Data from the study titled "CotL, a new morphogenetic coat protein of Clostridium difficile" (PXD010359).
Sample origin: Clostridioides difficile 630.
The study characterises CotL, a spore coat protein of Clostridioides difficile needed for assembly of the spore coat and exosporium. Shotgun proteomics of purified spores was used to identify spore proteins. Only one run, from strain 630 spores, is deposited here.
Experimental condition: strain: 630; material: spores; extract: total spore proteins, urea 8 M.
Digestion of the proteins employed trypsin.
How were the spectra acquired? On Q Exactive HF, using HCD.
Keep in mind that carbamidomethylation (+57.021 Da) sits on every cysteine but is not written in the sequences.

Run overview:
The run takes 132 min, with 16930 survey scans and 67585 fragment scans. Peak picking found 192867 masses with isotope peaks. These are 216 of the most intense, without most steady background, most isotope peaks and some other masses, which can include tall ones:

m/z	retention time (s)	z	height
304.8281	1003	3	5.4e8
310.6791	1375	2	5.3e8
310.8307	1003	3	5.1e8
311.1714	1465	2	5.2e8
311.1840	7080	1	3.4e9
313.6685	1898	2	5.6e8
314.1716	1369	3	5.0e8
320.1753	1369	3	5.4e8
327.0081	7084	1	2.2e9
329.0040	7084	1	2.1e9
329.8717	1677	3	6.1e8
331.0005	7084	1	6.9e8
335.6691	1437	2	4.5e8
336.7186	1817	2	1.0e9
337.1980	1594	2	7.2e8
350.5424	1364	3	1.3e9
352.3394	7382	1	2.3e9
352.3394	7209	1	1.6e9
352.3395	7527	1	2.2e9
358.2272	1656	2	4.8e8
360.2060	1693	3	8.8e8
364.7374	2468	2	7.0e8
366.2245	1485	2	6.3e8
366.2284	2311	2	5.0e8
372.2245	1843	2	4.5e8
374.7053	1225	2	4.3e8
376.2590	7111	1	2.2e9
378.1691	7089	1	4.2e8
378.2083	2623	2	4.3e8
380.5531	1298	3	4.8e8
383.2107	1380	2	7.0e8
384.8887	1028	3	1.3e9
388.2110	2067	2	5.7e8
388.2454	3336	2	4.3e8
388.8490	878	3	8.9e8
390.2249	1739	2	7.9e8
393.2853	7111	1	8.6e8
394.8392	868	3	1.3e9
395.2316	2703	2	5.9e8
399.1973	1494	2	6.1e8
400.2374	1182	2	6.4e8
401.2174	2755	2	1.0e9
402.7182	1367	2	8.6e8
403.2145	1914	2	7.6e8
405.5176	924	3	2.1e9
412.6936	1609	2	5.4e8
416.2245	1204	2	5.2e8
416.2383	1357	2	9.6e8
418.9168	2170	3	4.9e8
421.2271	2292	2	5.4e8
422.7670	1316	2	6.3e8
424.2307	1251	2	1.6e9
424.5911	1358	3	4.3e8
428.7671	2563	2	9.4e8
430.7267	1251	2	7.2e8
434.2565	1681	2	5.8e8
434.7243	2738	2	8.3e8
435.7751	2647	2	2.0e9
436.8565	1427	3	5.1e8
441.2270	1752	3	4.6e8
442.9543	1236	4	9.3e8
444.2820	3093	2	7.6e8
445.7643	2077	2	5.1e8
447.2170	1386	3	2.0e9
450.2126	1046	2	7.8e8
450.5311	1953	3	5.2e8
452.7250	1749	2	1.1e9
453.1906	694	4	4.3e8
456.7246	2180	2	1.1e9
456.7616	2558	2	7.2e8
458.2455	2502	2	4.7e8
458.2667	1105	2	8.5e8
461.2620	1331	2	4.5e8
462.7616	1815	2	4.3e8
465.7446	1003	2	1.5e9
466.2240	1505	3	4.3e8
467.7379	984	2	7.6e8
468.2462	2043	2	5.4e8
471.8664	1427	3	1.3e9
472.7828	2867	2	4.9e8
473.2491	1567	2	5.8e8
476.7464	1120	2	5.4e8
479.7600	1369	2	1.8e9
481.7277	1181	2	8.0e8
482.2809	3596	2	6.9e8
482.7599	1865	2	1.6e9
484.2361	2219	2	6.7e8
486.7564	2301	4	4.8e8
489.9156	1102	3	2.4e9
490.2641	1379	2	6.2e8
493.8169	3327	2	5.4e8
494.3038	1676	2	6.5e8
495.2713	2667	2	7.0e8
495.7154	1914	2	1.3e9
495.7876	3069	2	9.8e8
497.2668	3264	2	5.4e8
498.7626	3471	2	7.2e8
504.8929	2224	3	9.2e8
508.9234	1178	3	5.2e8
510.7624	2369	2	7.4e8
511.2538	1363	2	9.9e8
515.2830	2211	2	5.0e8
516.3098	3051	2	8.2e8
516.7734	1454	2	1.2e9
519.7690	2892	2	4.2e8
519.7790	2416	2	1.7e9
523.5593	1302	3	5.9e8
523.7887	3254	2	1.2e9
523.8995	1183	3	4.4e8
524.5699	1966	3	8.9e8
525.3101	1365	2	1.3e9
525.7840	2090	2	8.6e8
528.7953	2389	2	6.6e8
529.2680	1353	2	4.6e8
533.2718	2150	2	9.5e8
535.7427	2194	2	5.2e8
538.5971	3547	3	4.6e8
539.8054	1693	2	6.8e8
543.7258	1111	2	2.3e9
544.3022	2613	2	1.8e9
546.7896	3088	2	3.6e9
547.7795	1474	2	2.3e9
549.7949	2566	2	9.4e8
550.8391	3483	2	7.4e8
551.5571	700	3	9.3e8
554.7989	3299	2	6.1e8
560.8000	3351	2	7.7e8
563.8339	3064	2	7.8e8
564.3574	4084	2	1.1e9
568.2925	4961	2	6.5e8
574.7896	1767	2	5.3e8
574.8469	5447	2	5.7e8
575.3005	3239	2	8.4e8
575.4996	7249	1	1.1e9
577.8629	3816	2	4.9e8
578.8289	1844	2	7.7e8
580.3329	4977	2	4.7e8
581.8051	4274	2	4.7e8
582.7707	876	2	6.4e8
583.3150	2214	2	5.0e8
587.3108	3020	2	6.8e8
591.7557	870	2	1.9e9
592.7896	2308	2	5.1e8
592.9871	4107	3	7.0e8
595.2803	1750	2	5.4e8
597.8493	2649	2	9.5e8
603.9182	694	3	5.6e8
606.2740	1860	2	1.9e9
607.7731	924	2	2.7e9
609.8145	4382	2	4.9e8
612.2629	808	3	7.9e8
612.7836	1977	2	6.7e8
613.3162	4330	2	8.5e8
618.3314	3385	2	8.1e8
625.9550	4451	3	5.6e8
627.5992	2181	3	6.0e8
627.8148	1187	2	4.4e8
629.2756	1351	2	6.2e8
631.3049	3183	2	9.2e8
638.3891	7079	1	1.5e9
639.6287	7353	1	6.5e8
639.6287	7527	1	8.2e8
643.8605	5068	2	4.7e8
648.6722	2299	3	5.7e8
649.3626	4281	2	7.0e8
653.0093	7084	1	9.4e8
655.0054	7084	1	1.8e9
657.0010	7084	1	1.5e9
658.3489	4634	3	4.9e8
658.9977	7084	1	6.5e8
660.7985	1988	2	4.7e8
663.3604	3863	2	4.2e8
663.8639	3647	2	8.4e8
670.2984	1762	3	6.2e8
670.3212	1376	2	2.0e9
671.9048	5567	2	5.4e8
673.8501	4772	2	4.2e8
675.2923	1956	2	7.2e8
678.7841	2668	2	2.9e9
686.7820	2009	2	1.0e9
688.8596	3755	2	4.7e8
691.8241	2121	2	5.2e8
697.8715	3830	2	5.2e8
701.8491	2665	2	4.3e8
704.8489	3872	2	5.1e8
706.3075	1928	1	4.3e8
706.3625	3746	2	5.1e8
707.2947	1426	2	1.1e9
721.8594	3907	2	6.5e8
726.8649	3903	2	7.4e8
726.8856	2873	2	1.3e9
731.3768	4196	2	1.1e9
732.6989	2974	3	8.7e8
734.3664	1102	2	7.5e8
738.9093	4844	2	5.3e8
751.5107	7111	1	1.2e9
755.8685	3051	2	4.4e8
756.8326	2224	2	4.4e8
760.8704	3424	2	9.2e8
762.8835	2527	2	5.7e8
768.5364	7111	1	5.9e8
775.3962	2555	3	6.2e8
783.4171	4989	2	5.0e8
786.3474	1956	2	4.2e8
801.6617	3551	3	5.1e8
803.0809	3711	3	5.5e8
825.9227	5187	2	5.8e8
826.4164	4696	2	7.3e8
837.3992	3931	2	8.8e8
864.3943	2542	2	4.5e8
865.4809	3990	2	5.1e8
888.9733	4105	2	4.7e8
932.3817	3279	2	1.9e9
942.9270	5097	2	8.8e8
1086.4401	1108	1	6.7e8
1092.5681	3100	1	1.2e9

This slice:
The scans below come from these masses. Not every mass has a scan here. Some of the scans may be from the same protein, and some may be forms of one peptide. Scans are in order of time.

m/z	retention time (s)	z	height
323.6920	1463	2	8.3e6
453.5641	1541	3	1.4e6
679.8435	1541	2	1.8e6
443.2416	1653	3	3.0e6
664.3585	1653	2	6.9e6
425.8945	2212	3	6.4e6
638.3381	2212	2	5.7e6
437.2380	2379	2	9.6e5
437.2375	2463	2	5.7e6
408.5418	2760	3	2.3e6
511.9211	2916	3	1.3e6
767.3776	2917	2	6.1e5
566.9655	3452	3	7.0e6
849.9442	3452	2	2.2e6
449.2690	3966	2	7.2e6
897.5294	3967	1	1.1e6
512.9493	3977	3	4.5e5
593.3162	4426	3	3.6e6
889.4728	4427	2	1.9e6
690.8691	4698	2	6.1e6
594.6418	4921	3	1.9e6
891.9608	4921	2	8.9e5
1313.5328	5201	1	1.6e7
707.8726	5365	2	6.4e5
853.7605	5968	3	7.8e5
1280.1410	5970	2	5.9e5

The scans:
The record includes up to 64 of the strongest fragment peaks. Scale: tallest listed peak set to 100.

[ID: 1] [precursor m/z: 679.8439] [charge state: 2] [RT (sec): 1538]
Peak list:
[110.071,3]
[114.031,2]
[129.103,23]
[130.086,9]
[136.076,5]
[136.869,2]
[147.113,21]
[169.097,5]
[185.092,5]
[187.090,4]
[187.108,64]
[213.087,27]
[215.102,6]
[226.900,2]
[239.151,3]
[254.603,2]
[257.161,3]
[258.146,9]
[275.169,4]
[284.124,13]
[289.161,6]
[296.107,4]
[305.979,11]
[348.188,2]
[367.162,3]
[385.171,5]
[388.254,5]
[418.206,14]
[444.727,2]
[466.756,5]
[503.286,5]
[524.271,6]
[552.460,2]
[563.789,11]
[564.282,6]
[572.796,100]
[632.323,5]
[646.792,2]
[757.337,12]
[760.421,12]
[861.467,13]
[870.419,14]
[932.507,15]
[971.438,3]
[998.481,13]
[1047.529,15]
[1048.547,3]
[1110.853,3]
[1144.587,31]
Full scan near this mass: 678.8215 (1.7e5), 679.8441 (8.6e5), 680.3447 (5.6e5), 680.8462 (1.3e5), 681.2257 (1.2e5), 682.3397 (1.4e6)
Suggested sequence: DVPDATKEDIQK
Assignment confidence: confident
Protein: Pyruvate formate-lyase-activating enzyme (pflA, Q189V6)
Peak identities: y1-H2O (129.103), y1-NH3 (130.086), y1 (147.113), int. PD-CO (185.092), a2 (187.108), int. PD (213.087), b2 (215.102), y2-H2O (257.161), y2-NH3 (258.146), y2 (275.169), int. PDA (284.124), int. PDAT (385.171), y3 (388.254), y8^2+ (466.756), y4 (503.286), y9^2+ (524.271), y10-H2O^2+ (563.789), y10-NH3^2+ (564.282), y10^2+ (572.796), y5 (632.323), y6 (760.421), y7 (861.467), y8 (932.507), b9 (971.438), y9 (1047.529), y10 (1144.587)

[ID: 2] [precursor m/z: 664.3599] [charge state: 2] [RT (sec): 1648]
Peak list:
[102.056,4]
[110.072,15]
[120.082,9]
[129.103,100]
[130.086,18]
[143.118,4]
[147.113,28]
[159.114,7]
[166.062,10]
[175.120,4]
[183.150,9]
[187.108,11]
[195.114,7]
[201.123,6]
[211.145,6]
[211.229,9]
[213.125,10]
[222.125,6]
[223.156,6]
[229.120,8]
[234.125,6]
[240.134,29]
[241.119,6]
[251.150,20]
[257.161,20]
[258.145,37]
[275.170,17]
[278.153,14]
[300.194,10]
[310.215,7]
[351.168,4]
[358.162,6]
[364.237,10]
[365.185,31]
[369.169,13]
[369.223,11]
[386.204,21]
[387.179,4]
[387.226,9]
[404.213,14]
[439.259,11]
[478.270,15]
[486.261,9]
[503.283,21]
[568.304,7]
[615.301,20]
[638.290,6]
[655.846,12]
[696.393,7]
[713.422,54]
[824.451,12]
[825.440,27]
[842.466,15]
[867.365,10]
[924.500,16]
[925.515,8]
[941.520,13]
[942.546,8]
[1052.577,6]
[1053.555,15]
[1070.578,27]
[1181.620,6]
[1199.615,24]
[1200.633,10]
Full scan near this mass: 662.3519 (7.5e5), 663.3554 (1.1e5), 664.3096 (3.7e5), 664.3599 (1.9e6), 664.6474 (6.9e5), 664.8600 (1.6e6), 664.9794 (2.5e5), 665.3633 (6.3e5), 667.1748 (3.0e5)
Suggested sequence: KEEVEPIVEQK
Assignment confidence: confident
Protein: Transcriptional regulator, RmlC-type (CD630_11220, Q18AY1)
Peak identities: imm. E (102.056), y1-H2O (129.103), y1-NH3 (130.086), y1 (147.113), int. PI-CO (183.150), int. EV-CO (201.123), int. PI (211.145), int. EV (229.120), b2-H2O (240.134), b2-NH3 (241.119), y2-H2O (257.161), b2 (258.145), y2 (275.170), int. PIV (310.215), int. EEV (358.162), y3-H2O (386.204), y3 (404.213), int. VEPI (439.259), b4 (486.261), y4 (503.283), b5 (615.301), p-NH3^2+ (655.846), y6-NH3 (696.393), y6 (713.422), y7-H2O (824.451), b7 (825.440), y7 (842.466), b8 (924.500), y8 (941.520), y9-H2O (1052.577), b9 (1053.555), y9 (1070.578), b10 (1181.620), y10 (1199.615)

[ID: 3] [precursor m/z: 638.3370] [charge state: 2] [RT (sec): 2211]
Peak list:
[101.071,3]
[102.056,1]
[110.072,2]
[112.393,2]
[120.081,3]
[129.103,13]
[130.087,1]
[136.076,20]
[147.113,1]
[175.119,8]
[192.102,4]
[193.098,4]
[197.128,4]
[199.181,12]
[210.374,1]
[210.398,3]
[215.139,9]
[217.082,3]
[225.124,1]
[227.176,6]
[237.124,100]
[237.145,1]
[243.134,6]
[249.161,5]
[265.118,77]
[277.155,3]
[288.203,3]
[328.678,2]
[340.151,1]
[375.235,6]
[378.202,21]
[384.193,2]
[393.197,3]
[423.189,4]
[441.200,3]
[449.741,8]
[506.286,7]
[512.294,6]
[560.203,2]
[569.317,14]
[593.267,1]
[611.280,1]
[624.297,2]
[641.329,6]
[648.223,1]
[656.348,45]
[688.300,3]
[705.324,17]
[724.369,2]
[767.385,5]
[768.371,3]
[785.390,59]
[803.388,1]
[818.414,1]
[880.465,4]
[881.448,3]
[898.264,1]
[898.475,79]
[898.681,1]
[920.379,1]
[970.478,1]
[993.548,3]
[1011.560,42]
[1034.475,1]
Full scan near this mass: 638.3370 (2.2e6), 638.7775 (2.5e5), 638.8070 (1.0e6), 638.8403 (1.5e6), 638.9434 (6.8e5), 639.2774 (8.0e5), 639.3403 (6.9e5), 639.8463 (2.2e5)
Suggested sequence: TYILESGHSIR
Assignment confidence: confident
Protein: Transcriptional regulator, RmlC-type (CD630_11220, Q18AY1)
Peak identities: imm. E (102.056), imm. H (110.072), imm. Y (136.076), y1 (175.119), int. IL-CO (199.181), int. LE-CO (215.139), int. ES (217.082), int. LE-H2O (225.124), int. IL (227.176), a2 (237.124), int. LE (243.134), int. YI-CO (249.161), b2 (265.118), int. YI (277.155), y2 (288.203), y6^2+ (328.678), y3 (375.235), b3 (378.202), y7-H2O^2+ (384.193), y7^2+ (393.197), y8^2+ (449.741), y9^2+ (506.286), y4 (512.294), y5 (569.317), y6 (656.348), y7-H2O (767.385), y7-NH3 (768.371), y7 (785.390), y8-H2O (880.465), y8-NH3 (881.448), y8 (898.475), y9-H2O (993.548), y9 (1011.560)

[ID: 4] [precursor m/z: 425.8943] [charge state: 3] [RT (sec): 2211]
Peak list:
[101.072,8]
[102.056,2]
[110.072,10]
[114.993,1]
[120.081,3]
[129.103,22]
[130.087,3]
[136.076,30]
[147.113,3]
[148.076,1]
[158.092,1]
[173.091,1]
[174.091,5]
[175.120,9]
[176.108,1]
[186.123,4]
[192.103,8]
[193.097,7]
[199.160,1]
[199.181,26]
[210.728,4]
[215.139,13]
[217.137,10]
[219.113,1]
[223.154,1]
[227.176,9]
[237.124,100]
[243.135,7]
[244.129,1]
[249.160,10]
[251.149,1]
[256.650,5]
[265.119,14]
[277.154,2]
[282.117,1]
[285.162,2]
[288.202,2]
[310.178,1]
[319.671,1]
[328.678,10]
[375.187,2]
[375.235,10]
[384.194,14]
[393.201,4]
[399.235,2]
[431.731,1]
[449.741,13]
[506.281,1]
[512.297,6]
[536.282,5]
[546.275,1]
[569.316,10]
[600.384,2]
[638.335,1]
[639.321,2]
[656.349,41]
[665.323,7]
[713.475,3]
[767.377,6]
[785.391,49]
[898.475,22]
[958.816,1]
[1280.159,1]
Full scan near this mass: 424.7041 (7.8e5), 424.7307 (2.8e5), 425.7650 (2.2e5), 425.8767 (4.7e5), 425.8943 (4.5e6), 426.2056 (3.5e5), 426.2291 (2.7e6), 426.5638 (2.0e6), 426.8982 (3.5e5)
Same neutral mass as scan 3, in a different charge state and at about the same time. Shared peaks include scan 3's y5, y6, y6^2+, y7, y7^2+, y8, y8^2+ and y9^2+.
Suggested sequence: TYILESGHSIR
Assignment confidence: confident
Protein: Transcriptional regulator, RmlC-type (CD630_11220, Q18AY1)
Peak identities: imm. E (102.056), imm. H (110.072), imm. Y (136.076), y1-NH3 (158.092), y1 (175.120), int. IL-CO (199.181), int. LE-CO (215.139), int. IL (227.176), a2 (237.124), int. LE (243.135), int. YI-CO (249.160), y4^2+ (256.650), b2 (265.119), int. YI (277.154), y5^2+ (285.162), y2 (288.202), y6-H2O^2+ (319.671), y6^2+ (328.678), y3 (375.235), y7-H2O^2+ (384.194), y7^2+ (393.201), y8^2+ (449.741), y9^2+ (506.281), y4 (512.297), y5 (569.316), y6-H2O (638.335), y6-NH3 (639.321), y6 (656.349), y7-H2O (767.377), y7 (785.391), y8 (898.475)

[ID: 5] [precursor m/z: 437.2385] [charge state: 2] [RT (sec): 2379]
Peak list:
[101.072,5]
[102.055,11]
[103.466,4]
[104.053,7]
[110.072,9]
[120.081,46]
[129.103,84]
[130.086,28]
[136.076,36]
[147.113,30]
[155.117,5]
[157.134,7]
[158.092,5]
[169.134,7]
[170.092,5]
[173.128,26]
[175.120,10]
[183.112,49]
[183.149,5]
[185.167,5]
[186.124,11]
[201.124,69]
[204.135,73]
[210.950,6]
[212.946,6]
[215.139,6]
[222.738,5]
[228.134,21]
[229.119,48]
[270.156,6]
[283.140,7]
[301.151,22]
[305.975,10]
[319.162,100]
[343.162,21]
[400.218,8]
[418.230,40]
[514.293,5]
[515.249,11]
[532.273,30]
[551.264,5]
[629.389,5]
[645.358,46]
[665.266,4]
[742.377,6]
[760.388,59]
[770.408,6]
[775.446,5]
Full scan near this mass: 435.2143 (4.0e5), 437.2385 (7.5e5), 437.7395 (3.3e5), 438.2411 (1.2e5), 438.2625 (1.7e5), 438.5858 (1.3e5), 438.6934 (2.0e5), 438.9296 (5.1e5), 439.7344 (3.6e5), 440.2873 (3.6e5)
Suggested sequence: LDLNVDGK
Assignment confidence: confident
Protein: Transcriptional regulator, RmlC-type (CD630_11220, Q18AY1)
Peak identities: y1-H2O (129.103), y1-NH3 (130.086), y1 (147.113), y2-H2O (186.124), a2 (201.124), y2 (204.135), int. LN (228.134), b2 (229.119), y3-H2O (301.151), y3 (319.162), int. DLN (343.162), y4-H2O (400.218), y4 (418.230), y5-NH3 (515.249), y5 (532.273), y6 (645.358), y7-H2O (742.377), y7 (760.388)

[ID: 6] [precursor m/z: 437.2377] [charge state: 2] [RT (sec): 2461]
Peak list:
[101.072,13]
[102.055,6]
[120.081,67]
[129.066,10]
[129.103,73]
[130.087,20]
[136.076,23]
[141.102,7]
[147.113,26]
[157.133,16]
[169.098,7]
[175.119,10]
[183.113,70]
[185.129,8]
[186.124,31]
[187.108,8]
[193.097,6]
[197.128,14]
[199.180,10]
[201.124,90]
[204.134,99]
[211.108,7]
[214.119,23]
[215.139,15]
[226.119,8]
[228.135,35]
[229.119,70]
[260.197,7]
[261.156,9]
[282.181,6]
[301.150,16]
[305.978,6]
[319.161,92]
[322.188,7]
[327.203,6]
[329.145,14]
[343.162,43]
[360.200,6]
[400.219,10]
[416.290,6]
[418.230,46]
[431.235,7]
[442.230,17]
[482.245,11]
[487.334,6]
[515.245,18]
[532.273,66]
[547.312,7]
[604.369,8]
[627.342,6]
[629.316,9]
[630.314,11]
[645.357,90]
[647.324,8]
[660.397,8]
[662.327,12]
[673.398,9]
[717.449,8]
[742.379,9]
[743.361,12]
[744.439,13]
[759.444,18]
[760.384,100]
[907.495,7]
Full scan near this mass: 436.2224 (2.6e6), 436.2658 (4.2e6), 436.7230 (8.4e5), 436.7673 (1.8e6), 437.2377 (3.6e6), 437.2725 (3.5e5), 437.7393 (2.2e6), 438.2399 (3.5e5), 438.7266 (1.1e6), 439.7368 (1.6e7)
Same precursor as scan 5. Recurring here: scan 5's b2, y1, y2, y3, y4, y5, y6 and y7.
Suggested sequence: LDLNVDGK
Assignment confidence: confident
Protein: Transcriptional regulator, RmlC-type (CD630_11220, Q18AY1)
Peak identities: y1-H2O (129.103), y1-NH3 (130.087), y1 (147.113), y2-H2O (186.124), y2-NH3 (187.108), a2 (201.124), y2 (204.134), b2-H2O (211.108), int. NV (214.119), int. LN (228.135), b2 (229.119), y3-H2O (301.150), y3 (319.161), int. LNV (327.203), int. NVD (329.145), int. DLN (343.162), y4-H2O (400.219), y4 (418.230), int. DLNV (442.230), y5-NH3 (515.245), y5 (532.273), y6-H2O (627.342), y6 (645.357), y7-H2O (742.379), y7-NH3 (743.361), y7 (760.384)

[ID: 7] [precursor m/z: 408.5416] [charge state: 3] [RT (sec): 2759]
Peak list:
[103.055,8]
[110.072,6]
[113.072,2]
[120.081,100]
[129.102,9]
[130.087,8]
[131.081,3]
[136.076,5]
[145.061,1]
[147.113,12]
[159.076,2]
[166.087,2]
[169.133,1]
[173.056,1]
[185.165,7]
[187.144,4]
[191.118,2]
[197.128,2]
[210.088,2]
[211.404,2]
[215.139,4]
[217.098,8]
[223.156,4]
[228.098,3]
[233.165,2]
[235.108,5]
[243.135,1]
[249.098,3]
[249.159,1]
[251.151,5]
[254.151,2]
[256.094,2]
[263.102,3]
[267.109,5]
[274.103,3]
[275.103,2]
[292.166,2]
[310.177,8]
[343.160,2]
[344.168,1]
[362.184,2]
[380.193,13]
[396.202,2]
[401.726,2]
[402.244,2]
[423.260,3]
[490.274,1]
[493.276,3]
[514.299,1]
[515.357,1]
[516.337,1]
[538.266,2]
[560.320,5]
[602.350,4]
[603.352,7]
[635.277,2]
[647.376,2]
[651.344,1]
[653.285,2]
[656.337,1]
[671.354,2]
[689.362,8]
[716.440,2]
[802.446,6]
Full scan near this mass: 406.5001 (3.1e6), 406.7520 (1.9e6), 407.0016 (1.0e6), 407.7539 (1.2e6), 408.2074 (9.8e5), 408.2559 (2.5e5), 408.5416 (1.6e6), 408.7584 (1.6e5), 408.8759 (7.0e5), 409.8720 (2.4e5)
Suggested sequence: FDGTLEHIYK via the M+1 peak
Assignment confidence: confident
Protein: Transcriptional regulator, RmlC-type (CD630_11220, Q18AY1)
Peak identities: imm. H (110.072), imm. F (120.081), y1-H2O (129.102), y1-NH3 (130.087), int. GT-CO (131.081), imm. Y (136.076), int. DG-CO (145.061), y1 (147.113), int. GT (159.076), int. DG (173.056), int. TL-CO (187.144), int. TL-H2O (197.128), int. TL (215.139), int. HI-CO (223.156), a2 (235.108), int. LE (243.135), int. EH-H2O (249.098), int. HI (251.151), int. DGT-H2O (256.094), b2 (263.102), int. EH (267.109), int. DGT (274.103), y2-H2O (292.166), y2 (310.177), int. LEH-H2O (362.184), int. LEH (380.193), y6^2+ (401.726), y3 (423.260), int. LEHI (493.276), y4 (560.320), y5-H2O (671.354), y5 (689.362), y6 (802.446)

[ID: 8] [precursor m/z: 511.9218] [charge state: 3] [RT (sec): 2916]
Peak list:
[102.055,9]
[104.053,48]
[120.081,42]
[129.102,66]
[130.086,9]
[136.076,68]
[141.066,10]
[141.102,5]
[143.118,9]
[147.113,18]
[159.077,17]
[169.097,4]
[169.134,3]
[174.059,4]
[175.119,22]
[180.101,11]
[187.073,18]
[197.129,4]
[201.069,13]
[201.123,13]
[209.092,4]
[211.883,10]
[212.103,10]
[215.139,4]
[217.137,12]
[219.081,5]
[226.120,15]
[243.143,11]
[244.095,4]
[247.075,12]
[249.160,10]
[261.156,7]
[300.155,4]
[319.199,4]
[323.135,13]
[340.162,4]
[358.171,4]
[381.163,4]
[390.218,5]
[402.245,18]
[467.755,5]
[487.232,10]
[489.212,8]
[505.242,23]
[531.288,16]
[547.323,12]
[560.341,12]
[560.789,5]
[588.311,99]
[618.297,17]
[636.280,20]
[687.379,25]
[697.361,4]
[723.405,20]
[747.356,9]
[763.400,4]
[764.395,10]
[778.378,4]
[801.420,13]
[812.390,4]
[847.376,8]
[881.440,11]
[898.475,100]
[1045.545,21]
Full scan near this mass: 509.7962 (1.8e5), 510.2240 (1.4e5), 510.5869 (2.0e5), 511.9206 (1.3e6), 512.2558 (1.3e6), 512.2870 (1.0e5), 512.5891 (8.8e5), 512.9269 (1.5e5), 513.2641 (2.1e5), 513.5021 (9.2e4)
Suggested sequence: MDNKFPNVGENLR
Assignment confidence: confident
Protein: Transcriptional regulator, RmlC-type (CD630_11220, Q18AY1)
Peak identities: imm. E (102.055), imm. M (104.053), imm. F (120.081), int. GE-CO (159.077), y1 (175.119), int. GE (187.073), int. PN (212.103), a2 (219.081), int. NK (243.143), int. EN (244.095), b2 (247.075), int. DNK (358.171), y3 (402.245), b4 (489.212), int. DNKF (505.242), y4 (531.288), y5 (588.311), b5 (636.280), y6 (687.379), y7 (801.420), b7 (847.376), y8-NH3 (881.440), y8 (898.475), y9 (1045.545)

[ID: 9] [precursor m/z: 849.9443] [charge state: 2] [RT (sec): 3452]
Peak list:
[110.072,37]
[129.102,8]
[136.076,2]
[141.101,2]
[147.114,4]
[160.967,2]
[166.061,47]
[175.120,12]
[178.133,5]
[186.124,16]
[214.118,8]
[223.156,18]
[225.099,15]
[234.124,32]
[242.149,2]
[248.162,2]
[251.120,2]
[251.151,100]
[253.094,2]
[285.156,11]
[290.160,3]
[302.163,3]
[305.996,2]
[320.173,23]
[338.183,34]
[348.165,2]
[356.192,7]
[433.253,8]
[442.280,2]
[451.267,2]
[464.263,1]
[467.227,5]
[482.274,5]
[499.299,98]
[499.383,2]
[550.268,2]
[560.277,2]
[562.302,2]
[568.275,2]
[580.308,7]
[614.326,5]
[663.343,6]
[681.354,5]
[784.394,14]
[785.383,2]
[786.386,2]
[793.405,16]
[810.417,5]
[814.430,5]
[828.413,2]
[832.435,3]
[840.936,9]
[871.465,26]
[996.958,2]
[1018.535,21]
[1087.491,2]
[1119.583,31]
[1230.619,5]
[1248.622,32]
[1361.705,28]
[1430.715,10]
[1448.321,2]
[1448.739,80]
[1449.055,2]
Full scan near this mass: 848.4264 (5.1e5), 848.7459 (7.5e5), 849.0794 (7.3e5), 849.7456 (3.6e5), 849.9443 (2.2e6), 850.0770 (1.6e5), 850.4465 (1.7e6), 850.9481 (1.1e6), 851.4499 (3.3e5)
Suggested sequence: IHSIETFGTVDGPGIR
Assignment confidence: confident
Protein: Pyruvate formate-lyase-activating enzyme (pflA, Q189V6)
Peak identities: imm. H (110.072), y1 (175.120), a2 (223.156), int. HS (225.099), b2 (251.151), b3-H2O (320.173), b3 (338.183), b4-H2O (433.253), y4 (442.280), b4 (451.267), int. HSIE (467.227), y5-NH3 (482.274), y5 (499.299), b5-H2O (562.302), b5 (580.308), y6 (614.326), b6-H2O (663.343), b6 (681.354), y15-H2O^2+ (784.394), y15^2+ (793.405), b7-H2O (810.417), p-H2O^2+ (840.936), y9 (871.465), y10 (1018.535), y11 (1119.583), y12-H2O (1230.619), y12 (1248.622), y13 (1361.705), y14-H2O (1430.715), y14 (1448.739)

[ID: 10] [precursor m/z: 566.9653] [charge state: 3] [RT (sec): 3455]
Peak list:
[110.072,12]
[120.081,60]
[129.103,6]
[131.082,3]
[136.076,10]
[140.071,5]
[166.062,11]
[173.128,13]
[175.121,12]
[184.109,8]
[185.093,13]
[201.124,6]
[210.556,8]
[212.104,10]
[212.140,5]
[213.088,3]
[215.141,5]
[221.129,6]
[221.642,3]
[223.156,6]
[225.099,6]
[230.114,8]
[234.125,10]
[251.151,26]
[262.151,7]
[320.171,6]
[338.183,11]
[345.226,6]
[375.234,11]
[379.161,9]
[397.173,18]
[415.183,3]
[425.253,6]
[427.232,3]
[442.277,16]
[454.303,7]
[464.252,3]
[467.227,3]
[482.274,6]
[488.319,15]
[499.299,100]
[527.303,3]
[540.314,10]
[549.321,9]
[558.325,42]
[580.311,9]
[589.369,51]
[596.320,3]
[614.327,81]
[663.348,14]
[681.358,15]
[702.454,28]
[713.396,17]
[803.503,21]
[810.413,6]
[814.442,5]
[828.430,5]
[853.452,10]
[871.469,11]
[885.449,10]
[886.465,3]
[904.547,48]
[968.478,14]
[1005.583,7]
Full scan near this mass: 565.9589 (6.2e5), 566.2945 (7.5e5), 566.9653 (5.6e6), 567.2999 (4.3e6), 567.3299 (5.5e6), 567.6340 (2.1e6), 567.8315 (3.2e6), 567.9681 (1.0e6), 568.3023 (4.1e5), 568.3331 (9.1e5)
Same neutral mass as scan 9, at another charge and at about the same time. Shared peaks include that scan's b3, b5, b6, y1, y4, y5, y6 and y9.
Suggested sequence: IHSIETFGTVDGPGIR
Assignment confidence: confident
Protein: Pyruvate formate-lyase-activating enzyme (pflA, Q189V6)
Peak identities: imm. H (110.072), imm. F (120.081), int. SI-CO (173.128), y1 (175.121), int. SI (201.124), int. GPG (212.104), y4^2+ (221.642), a2 (223.156), int. HS (225.099), b2 (251.151), b3-H2O (320.171), b3 (338.183), y3 (345.226), y4-NH3 (425.253), y9-H2O^2+ (427.232), y4 (442.277), int. HSIE (467.227), y5-NH3 (482.274), y5 (499.299), b5 (580.311), y6-H2O (596.320), y6 (614.327), b6-H2O (663.348), b6 (681.358), y7 (713.396), b7-H2O (810.413), y8 (814.442), b7 (828.430), y9-H2O (853.452), y9 (871.469), b8 (885.449), b9-H2O (968.478)

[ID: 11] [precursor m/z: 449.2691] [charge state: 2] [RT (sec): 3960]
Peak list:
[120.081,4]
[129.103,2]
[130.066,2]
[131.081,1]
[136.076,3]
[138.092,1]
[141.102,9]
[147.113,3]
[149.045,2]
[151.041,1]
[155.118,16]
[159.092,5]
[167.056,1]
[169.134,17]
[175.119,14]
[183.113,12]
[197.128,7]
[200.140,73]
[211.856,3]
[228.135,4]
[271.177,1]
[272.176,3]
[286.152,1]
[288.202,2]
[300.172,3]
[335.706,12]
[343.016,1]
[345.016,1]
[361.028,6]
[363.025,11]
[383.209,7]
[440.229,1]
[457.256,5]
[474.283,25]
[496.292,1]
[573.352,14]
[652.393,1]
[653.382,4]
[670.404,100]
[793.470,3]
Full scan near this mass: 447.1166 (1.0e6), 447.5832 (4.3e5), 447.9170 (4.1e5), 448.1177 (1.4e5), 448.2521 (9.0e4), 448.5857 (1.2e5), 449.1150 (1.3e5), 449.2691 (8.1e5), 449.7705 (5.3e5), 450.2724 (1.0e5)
Suggested sequence: NIPVWIR
Assignment confidence: confident
Protein: Pyruvate formate-lyase-activating enzyme (pflA, Q189V6)
Peak identities: imm. W (159.092), int. PV-CO (169.134), y1 (175.119), int. PV (197.128), a2 (200.140), b2 (228.135), y2-NH3 (271.177), int. WI-CO (272.176), y2 (288.202), int. WI (300.172), y5^2+ (335.706), int. PVW (383.209), y3-NH3 (457.256), y3 (474.283), int. IPVW (496.292), y4 (573.352), y5-NH3 (653.382), y5 (670.404)

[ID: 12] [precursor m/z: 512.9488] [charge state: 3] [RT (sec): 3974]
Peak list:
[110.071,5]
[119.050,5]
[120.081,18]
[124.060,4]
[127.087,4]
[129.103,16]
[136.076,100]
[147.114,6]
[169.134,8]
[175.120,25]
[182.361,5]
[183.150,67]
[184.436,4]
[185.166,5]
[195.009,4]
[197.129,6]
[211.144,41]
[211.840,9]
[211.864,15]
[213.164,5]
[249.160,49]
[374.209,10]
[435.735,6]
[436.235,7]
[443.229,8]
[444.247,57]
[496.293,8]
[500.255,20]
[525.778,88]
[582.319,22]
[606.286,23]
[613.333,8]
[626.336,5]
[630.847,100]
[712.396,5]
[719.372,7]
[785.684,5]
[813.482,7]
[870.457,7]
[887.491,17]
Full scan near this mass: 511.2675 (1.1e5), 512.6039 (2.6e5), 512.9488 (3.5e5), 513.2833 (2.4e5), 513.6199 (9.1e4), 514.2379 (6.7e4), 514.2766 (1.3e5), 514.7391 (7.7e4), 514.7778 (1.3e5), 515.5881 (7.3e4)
Suggested sequence: LYPIYPFSPQRR
Assignment confidence: probable
Protein: Transcriptional regulator, RmlC-type (CD630_11220, Q18AY1)
Peak identities: imm. F (120.081), imm. Y (136.076), y1 (175.120), int. PI-CO (183.150), int. PI (211.144), a2 (249.160), b3 (374.209), y7-NH3^2+ (435.735), y7-NH3^2+ M+1 (436.235), y7^2+ (444.247), y8^2+ (525.778), y9^2+ (582.319), y5-NH3 (626.336), y10^2+ (630.847), y7-NH3 (870.457), y7 (887.491)

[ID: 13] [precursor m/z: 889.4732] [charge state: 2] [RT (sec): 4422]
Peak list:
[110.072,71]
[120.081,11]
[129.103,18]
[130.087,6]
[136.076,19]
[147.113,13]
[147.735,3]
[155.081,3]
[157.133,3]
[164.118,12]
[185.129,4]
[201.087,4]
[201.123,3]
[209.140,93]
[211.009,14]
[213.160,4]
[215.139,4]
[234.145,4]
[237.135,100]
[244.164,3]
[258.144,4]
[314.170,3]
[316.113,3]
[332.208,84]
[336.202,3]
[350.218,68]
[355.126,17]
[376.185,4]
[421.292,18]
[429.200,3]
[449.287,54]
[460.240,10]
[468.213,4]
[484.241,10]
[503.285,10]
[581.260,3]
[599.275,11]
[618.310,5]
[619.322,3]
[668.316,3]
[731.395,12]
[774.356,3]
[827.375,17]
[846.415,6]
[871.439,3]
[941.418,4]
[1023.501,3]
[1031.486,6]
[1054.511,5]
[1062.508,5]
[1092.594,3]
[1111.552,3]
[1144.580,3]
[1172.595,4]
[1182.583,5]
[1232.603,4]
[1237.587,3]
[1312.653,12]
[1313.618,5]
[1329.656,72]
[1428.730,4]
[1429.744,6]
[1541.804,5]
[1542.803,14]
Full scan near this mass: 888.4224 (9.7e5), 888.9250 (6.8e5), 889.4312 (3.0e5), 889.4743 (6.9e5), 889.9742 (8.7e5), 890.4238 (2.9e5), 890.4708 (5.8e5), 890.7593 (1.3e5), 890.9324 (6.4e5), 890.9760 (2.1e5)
Suggested sequence: HVLVPGITDDIDNLEK
Assignment confidence: confident
Protein: Pyruvate formate-lyase-activating enzyme (pflA, Q189V6)
Peak identities: imm. H (110.072), y1-H2O (129.103), y1-NH3 (130.087), y1 (147.113), int. PG (155.081), a2 (209.140), int. VL (213.160), int. IT (215.139), b2 (237.135), y2-H2O (258.144), b3-H2O (332.208), b3 (350.218), a4 (421.292), b4 (449.287), int. PGITD (484.241), y4 (503.285), y5 (618.310), y6 (731.395), y7 (846.415), y11 (1232.603), y12 (1329.656), y13 (1428.730), y13 M+1 (1429.744), y14 (1541.804)

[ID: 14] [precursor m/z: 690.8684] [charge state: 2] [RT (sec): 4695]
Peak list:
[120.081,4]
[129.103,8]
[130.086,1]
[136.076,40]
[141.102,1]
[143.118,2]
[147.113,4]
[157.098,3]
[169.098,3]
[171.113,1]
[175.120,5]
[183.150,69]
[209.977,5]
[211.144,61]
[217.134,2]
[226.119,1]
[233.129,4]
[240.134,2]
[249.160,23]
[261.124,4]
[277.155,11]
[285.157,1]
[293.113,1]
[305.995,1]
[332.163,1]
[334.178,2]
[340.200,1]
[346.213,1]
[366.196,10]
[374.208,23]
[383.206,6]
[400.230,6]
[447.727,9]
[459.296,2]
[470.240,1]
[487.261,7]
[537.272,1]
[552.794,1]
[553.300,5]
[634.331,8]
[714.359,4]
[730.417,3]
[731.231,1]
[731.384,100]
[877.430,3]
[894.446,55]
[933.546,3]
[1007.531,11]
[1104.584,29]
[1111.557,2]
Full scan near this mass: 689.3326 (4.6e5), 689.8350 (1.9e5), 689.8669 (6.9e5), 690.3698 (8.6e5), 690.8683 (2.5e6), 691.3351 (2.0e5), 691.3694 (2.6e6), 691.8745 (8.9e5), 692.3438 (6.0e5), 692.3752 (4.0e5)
Compared with scan 12, the neutral mass is about 156.10 Da lighter. Shared peaks include scan 12's b3 and y1. Moved by the same mass, divided by the ion's charge: that scan's y7 to 731.384 (y6 here), y7^2+ to 366.196 (y6^2+ here), y8^2+ to 447.727 (y7^2+ here), y10^2+ to 552.794 (y9^2+ here).
Suggested sequence: LYPIYPFSPQR
Assignment confidence: confident
Protein: Transcriptional regulator, RmlC-type (CD630_11220, Q18AY1)
Peak identities: imm. F (120.081), imm. Y (136.076), y1 (175.120), int. PI-CO (183.150), int. PI (211.144), int. PQ (226.119), int. YP-CO (233.129), a2 (249.160), int. YP (261.124), b2 (277.155), int. PFS (332.163), a3 (346.213), y6^2+ (366.196), b3 (374.208), y3-NH3 (383.206), y3 (400.230), y7^2+ (447.727), y4-NH3 (470.240), y4 (487.261), int. YPIY (537.272), y9^2+ (552.794), y5 (634.331), y6-NH3 (714.359), y6 (731.384), y7 (894.446), y8 (1007.531), y9 (1104.584)

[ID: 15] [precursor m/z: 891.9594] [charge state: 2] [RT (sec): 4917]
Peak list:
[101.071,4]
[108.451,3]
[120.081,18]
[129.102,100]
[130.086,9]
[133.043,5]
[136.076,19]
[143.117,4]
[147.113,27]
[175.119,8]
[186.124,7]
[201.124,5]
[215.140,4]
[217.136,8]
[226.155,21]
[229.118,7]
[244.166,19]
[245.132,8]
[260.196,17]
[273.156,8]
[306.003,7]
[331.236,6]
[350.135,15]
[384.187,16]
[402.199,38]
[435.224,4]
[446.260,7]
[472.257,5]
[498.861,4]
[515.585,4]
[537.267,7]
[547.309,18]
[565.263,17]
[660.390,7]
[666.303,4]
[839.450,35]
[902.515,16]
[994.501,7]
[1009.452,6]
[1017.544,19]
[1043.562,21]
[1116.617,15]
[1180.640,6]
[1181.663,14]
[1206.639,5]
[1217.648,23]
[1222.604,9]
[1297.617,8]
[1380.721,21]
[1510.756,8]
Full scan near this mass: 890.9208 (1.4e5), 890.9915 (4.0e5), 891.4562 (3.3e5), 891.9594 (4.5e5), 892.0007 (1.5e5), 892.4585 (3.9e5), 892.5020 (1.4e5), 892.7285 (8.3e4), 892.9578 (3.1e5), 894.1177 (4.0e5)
Suggested sequence: SGKEYTVDEIITDALK via the M+1 peak
Assignment confidence: confident
Protein: Pyruvate formate-lyase-activating enzyme (pflA, Q189V6)
Peak identities: y1-H2O (129.102), y1-NH3 (130.086), imm. Y (136.076), y1 (147.113), int. GK (186.124), int. TV (201.124), int. IT (215.140), y2 (260.196), b3 (273.156), y3 (331.236), b4-H2O (384.187), b4 (402.199), y4 (446.260), a5 (537.267), y5 (547.309), b5 (565.263), y6 (660.390), b6 (666.303), y8 (902.515), b9 (1009.452), y9 (1017.544), y10 (1116.617), y11 (1217.648), y12 (1380.721)

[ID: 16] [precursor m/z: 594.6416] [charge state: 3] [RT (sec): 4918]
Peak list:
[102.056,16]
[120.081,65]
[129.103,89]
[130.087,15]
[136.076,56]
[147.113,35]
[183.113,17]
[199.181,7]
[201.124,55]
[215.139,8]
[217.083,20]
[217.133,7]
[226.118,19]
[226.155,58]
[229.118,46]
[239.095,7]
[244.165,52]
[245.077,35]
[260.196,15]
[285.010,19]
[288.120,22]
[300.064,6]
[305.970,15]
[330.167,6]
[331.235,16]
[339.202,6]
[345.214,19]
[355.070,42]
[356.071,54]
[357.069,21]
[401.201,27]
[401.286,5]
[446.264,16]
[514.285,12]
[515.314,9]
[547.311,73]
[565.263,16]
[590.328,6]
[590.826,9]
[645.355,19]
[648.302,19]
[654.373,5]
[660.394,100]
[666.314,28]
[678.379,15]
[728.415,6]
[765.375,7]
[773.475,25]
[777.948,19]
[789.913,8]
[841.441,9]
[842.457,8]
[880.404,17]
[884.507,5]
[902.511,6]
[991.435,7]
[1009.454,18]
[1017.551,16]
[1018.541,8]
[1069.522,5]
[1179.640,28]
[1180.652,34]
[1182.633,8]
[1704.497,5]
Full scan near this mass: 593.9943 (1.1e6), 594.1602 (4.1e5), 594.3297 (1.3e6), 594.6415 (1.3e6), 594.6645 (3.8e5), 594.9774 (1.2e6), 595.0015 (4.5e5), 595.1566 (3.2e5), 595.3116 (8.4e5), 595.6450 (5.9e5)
Suggested sequence: SGKEYTVDEIITDALK
Assignment confidence: confident
Protein: Pyruvate formate-lyase-activating enzyme (pflA, Q189V6)
Peak identities: imm. E (102.056), y1-H2O (129.103), y1-NH3 (130.087), imm. Y (136.076), y1 (147.113), y2 (260.196), int. TDA (288.120), int. ITD (330.167), y3 (331.235), int. ITDA (401.201), y4 (446.264), y5 (547.311), b5 (565.263), b6-H2O (648.302), y6 (660.394), b6 (666.314), b7 (765.375), y7 (773.475), b8 (880.404), y8-H2O (884.507), y8 (902.511), b9-H2O (991.435), b9 (1009.454), y9 (1017.551)
Probable co-eluting peptide: IDFPKPQIYYAVTPK, charge 3, m/z 594.00; its peaks: b2 (229.118), y2 (244.165), y3 (345.214), y6 (678.379), y7 (841.441), y10 (1179.640)

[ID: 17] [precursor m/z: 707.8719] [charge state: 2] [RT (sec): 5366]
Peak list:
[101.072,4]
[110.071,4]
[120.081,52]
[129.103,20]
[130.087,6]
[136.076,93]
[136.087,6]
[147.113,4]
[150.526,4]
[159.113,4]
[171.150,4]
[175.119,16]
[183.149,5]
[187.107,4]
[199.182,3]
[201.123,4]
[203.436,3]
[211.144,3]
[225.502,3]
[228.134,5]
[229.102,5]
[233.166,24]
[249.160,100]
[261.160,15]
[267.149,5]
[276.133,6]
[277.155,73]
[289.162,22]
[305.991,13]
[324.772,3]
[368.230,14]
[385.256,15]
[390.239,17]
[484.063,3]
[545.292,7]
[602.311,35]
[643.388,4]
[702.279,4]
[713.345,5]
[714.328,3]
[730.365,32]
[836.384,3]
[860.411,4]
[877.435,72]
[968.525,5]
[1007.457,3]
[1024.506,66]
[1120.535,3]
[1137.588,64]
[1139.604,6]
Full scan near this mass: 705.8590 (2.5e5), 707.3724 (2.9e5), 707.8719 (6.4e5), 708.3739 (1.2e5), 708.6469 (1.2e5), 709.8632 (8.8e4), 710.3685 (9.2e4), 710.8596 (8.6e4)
Suggested sequence: YILFFQGCPLR via the M+1 peak
Assignment confidence: confident
Protein: Pyruvate formate-lyase-activating enzyme (pflA, Q189V6)
Peak identities: imm. Q (101.072), imm. F (120.081), imm. Y (136.076), y1 (175.119), int. PL-CO (183.149), int. PL (211.144), int. LF-CO (233.166), a2 (249.160), int. LF (261.160), int. FQ (276.133), b2 (277.155), y3-NH3 (368.230), y3 (385.256), b3 (390.239), y4 (545.292), y5 (602.311), y6-NH3 (713.345), y6 (730.365), y7-NH3 (860.411), y7 (877.435), y8 (1024.506), y9 (1137.588)

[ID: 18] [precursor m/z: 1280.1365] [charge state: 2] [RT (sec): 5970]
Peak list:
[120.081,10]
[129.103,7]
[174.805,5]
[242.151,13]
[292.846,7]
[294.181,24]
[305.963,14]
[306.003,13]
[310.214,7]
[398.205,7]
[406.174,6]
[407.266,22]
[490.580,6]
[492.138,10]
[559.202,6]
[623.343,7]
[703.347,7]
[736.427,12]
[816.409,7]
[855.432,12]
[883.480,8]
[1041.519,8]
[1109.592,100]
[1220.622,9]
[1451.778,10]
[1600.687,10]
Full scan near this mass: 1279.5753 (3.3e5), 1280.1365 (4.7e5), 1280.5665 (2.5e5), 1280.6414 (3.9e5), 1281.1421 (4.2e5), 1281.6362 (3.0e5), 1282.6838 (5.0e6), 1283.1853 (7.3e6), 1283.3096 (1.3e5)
Suggested sequence: FSGGGITASGGESTLQPEFLSELFK
Assignment confidence: probable
Protein: Pyruvate formate-lyase-activating enzyme (pflA, Q189V6)
Peak identities: imm. F (120.081), y1-H2O (129.103), int. LQ (242.151), y2 (294.181), b5 (406.174), y3 (407.266), y5 (623.343), y6 (736.427), y9 (1109.592), y10-NH3 (1220.622), y12 (1451.778)

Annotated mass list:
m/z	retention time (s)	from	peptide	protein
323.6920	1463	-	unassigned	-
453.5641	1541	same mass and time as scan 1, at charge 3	DVPDATKEDIQK	pflA
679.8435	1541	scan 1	DVPDATKEDIQK	pflA
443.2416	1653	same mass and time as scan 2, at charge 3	KEEVEPIVEQK	Transcriptional regulator, RmlC-type (Q18AY1)
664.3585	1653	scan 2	KEEVEPIVEQK	Transcriptional regulator, RmlC-type (Q18AY1)
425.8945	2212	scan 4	TYILESGHSIR	Transcriptional regulator, RmlC-type (Q18AY1)
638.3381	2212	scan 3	TYILESGHSIR	Transcriptional regulator, RmlC-type (Q18AY1)
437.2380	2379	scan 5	LDLNVDGK	Transcriptional regulator, RmlC-type (Q18AY1)
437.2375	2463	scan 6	LDLNVDGK	Transcriptional regulator, RmlC-type (Q18AY1)
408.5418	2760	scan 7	FDGTLEHIYK via the M+1 peak	Transcriptional regulator, RmlC-type (Q18AY1)
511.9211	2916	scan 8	MDNKFPNVGENLR	Transcriptional regulator, RmlC-type (Q18AY1)
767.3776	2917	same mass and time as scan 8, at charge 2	MDNKFPNVGENLR	Transcriptional regulator, RmlC-type (Q18AY1)
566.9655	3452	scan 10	IHSIETFGTVDGPGIR	pflA
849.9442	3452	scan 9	IHSIETFGTVDGPGIR	pflA
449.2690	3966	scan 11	NIPVWIR	pflA
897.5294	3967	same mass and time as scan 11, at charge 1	NIPVWIR	pflA
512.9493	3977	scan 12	LYPIYPFSPQRR	Transcriptional regulator, RmlC-type (Q18AY1)
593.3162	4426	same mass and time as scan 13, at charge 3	HVLVPGITDDIDNLEK	pflA
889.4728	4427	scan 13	HVLVPGITDDIDNLEK	pflA
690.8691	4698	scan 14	LYPIYPFSPQR	Transcriptional regulator, RmlC-type (Q18AY1)
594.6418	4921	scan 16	SGKEYTVDEIITDALK	pflA
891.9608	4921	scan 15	SGKEYTVDEIITDALK via the M+1 peak	pflA
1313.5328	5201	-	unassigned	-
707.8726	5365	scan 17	YILFFQGCPLR via the M+1 peak	pflA
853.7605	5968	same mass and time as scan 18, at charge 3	FSGGGITASGGESTLQPEFLSELFK	pflA
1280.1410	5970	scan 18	FSGGGITASGGESTLQPEFLSELFK	pflA

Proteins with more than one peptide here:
- Scans 1, 9, 10, 11, 13, 15, 16, 17 and 18: 7 peptides of Pyruvate formate-lyase-activating enzyme (pflA, Q189V6). These scans cover residues 6-32, 46-61, 68-92, 158-180 and 218-229 of its 244 residues.
- Scans 2, 3, 4, 5, 6, 7, 8, 12 and 14: 7 peptides of Transcriptional regulator, RmlC-type (CD630_11220, Q18AY1). These scans cover residues 1-13, 79-89, 94-105 and 139-167 of its 183 residues.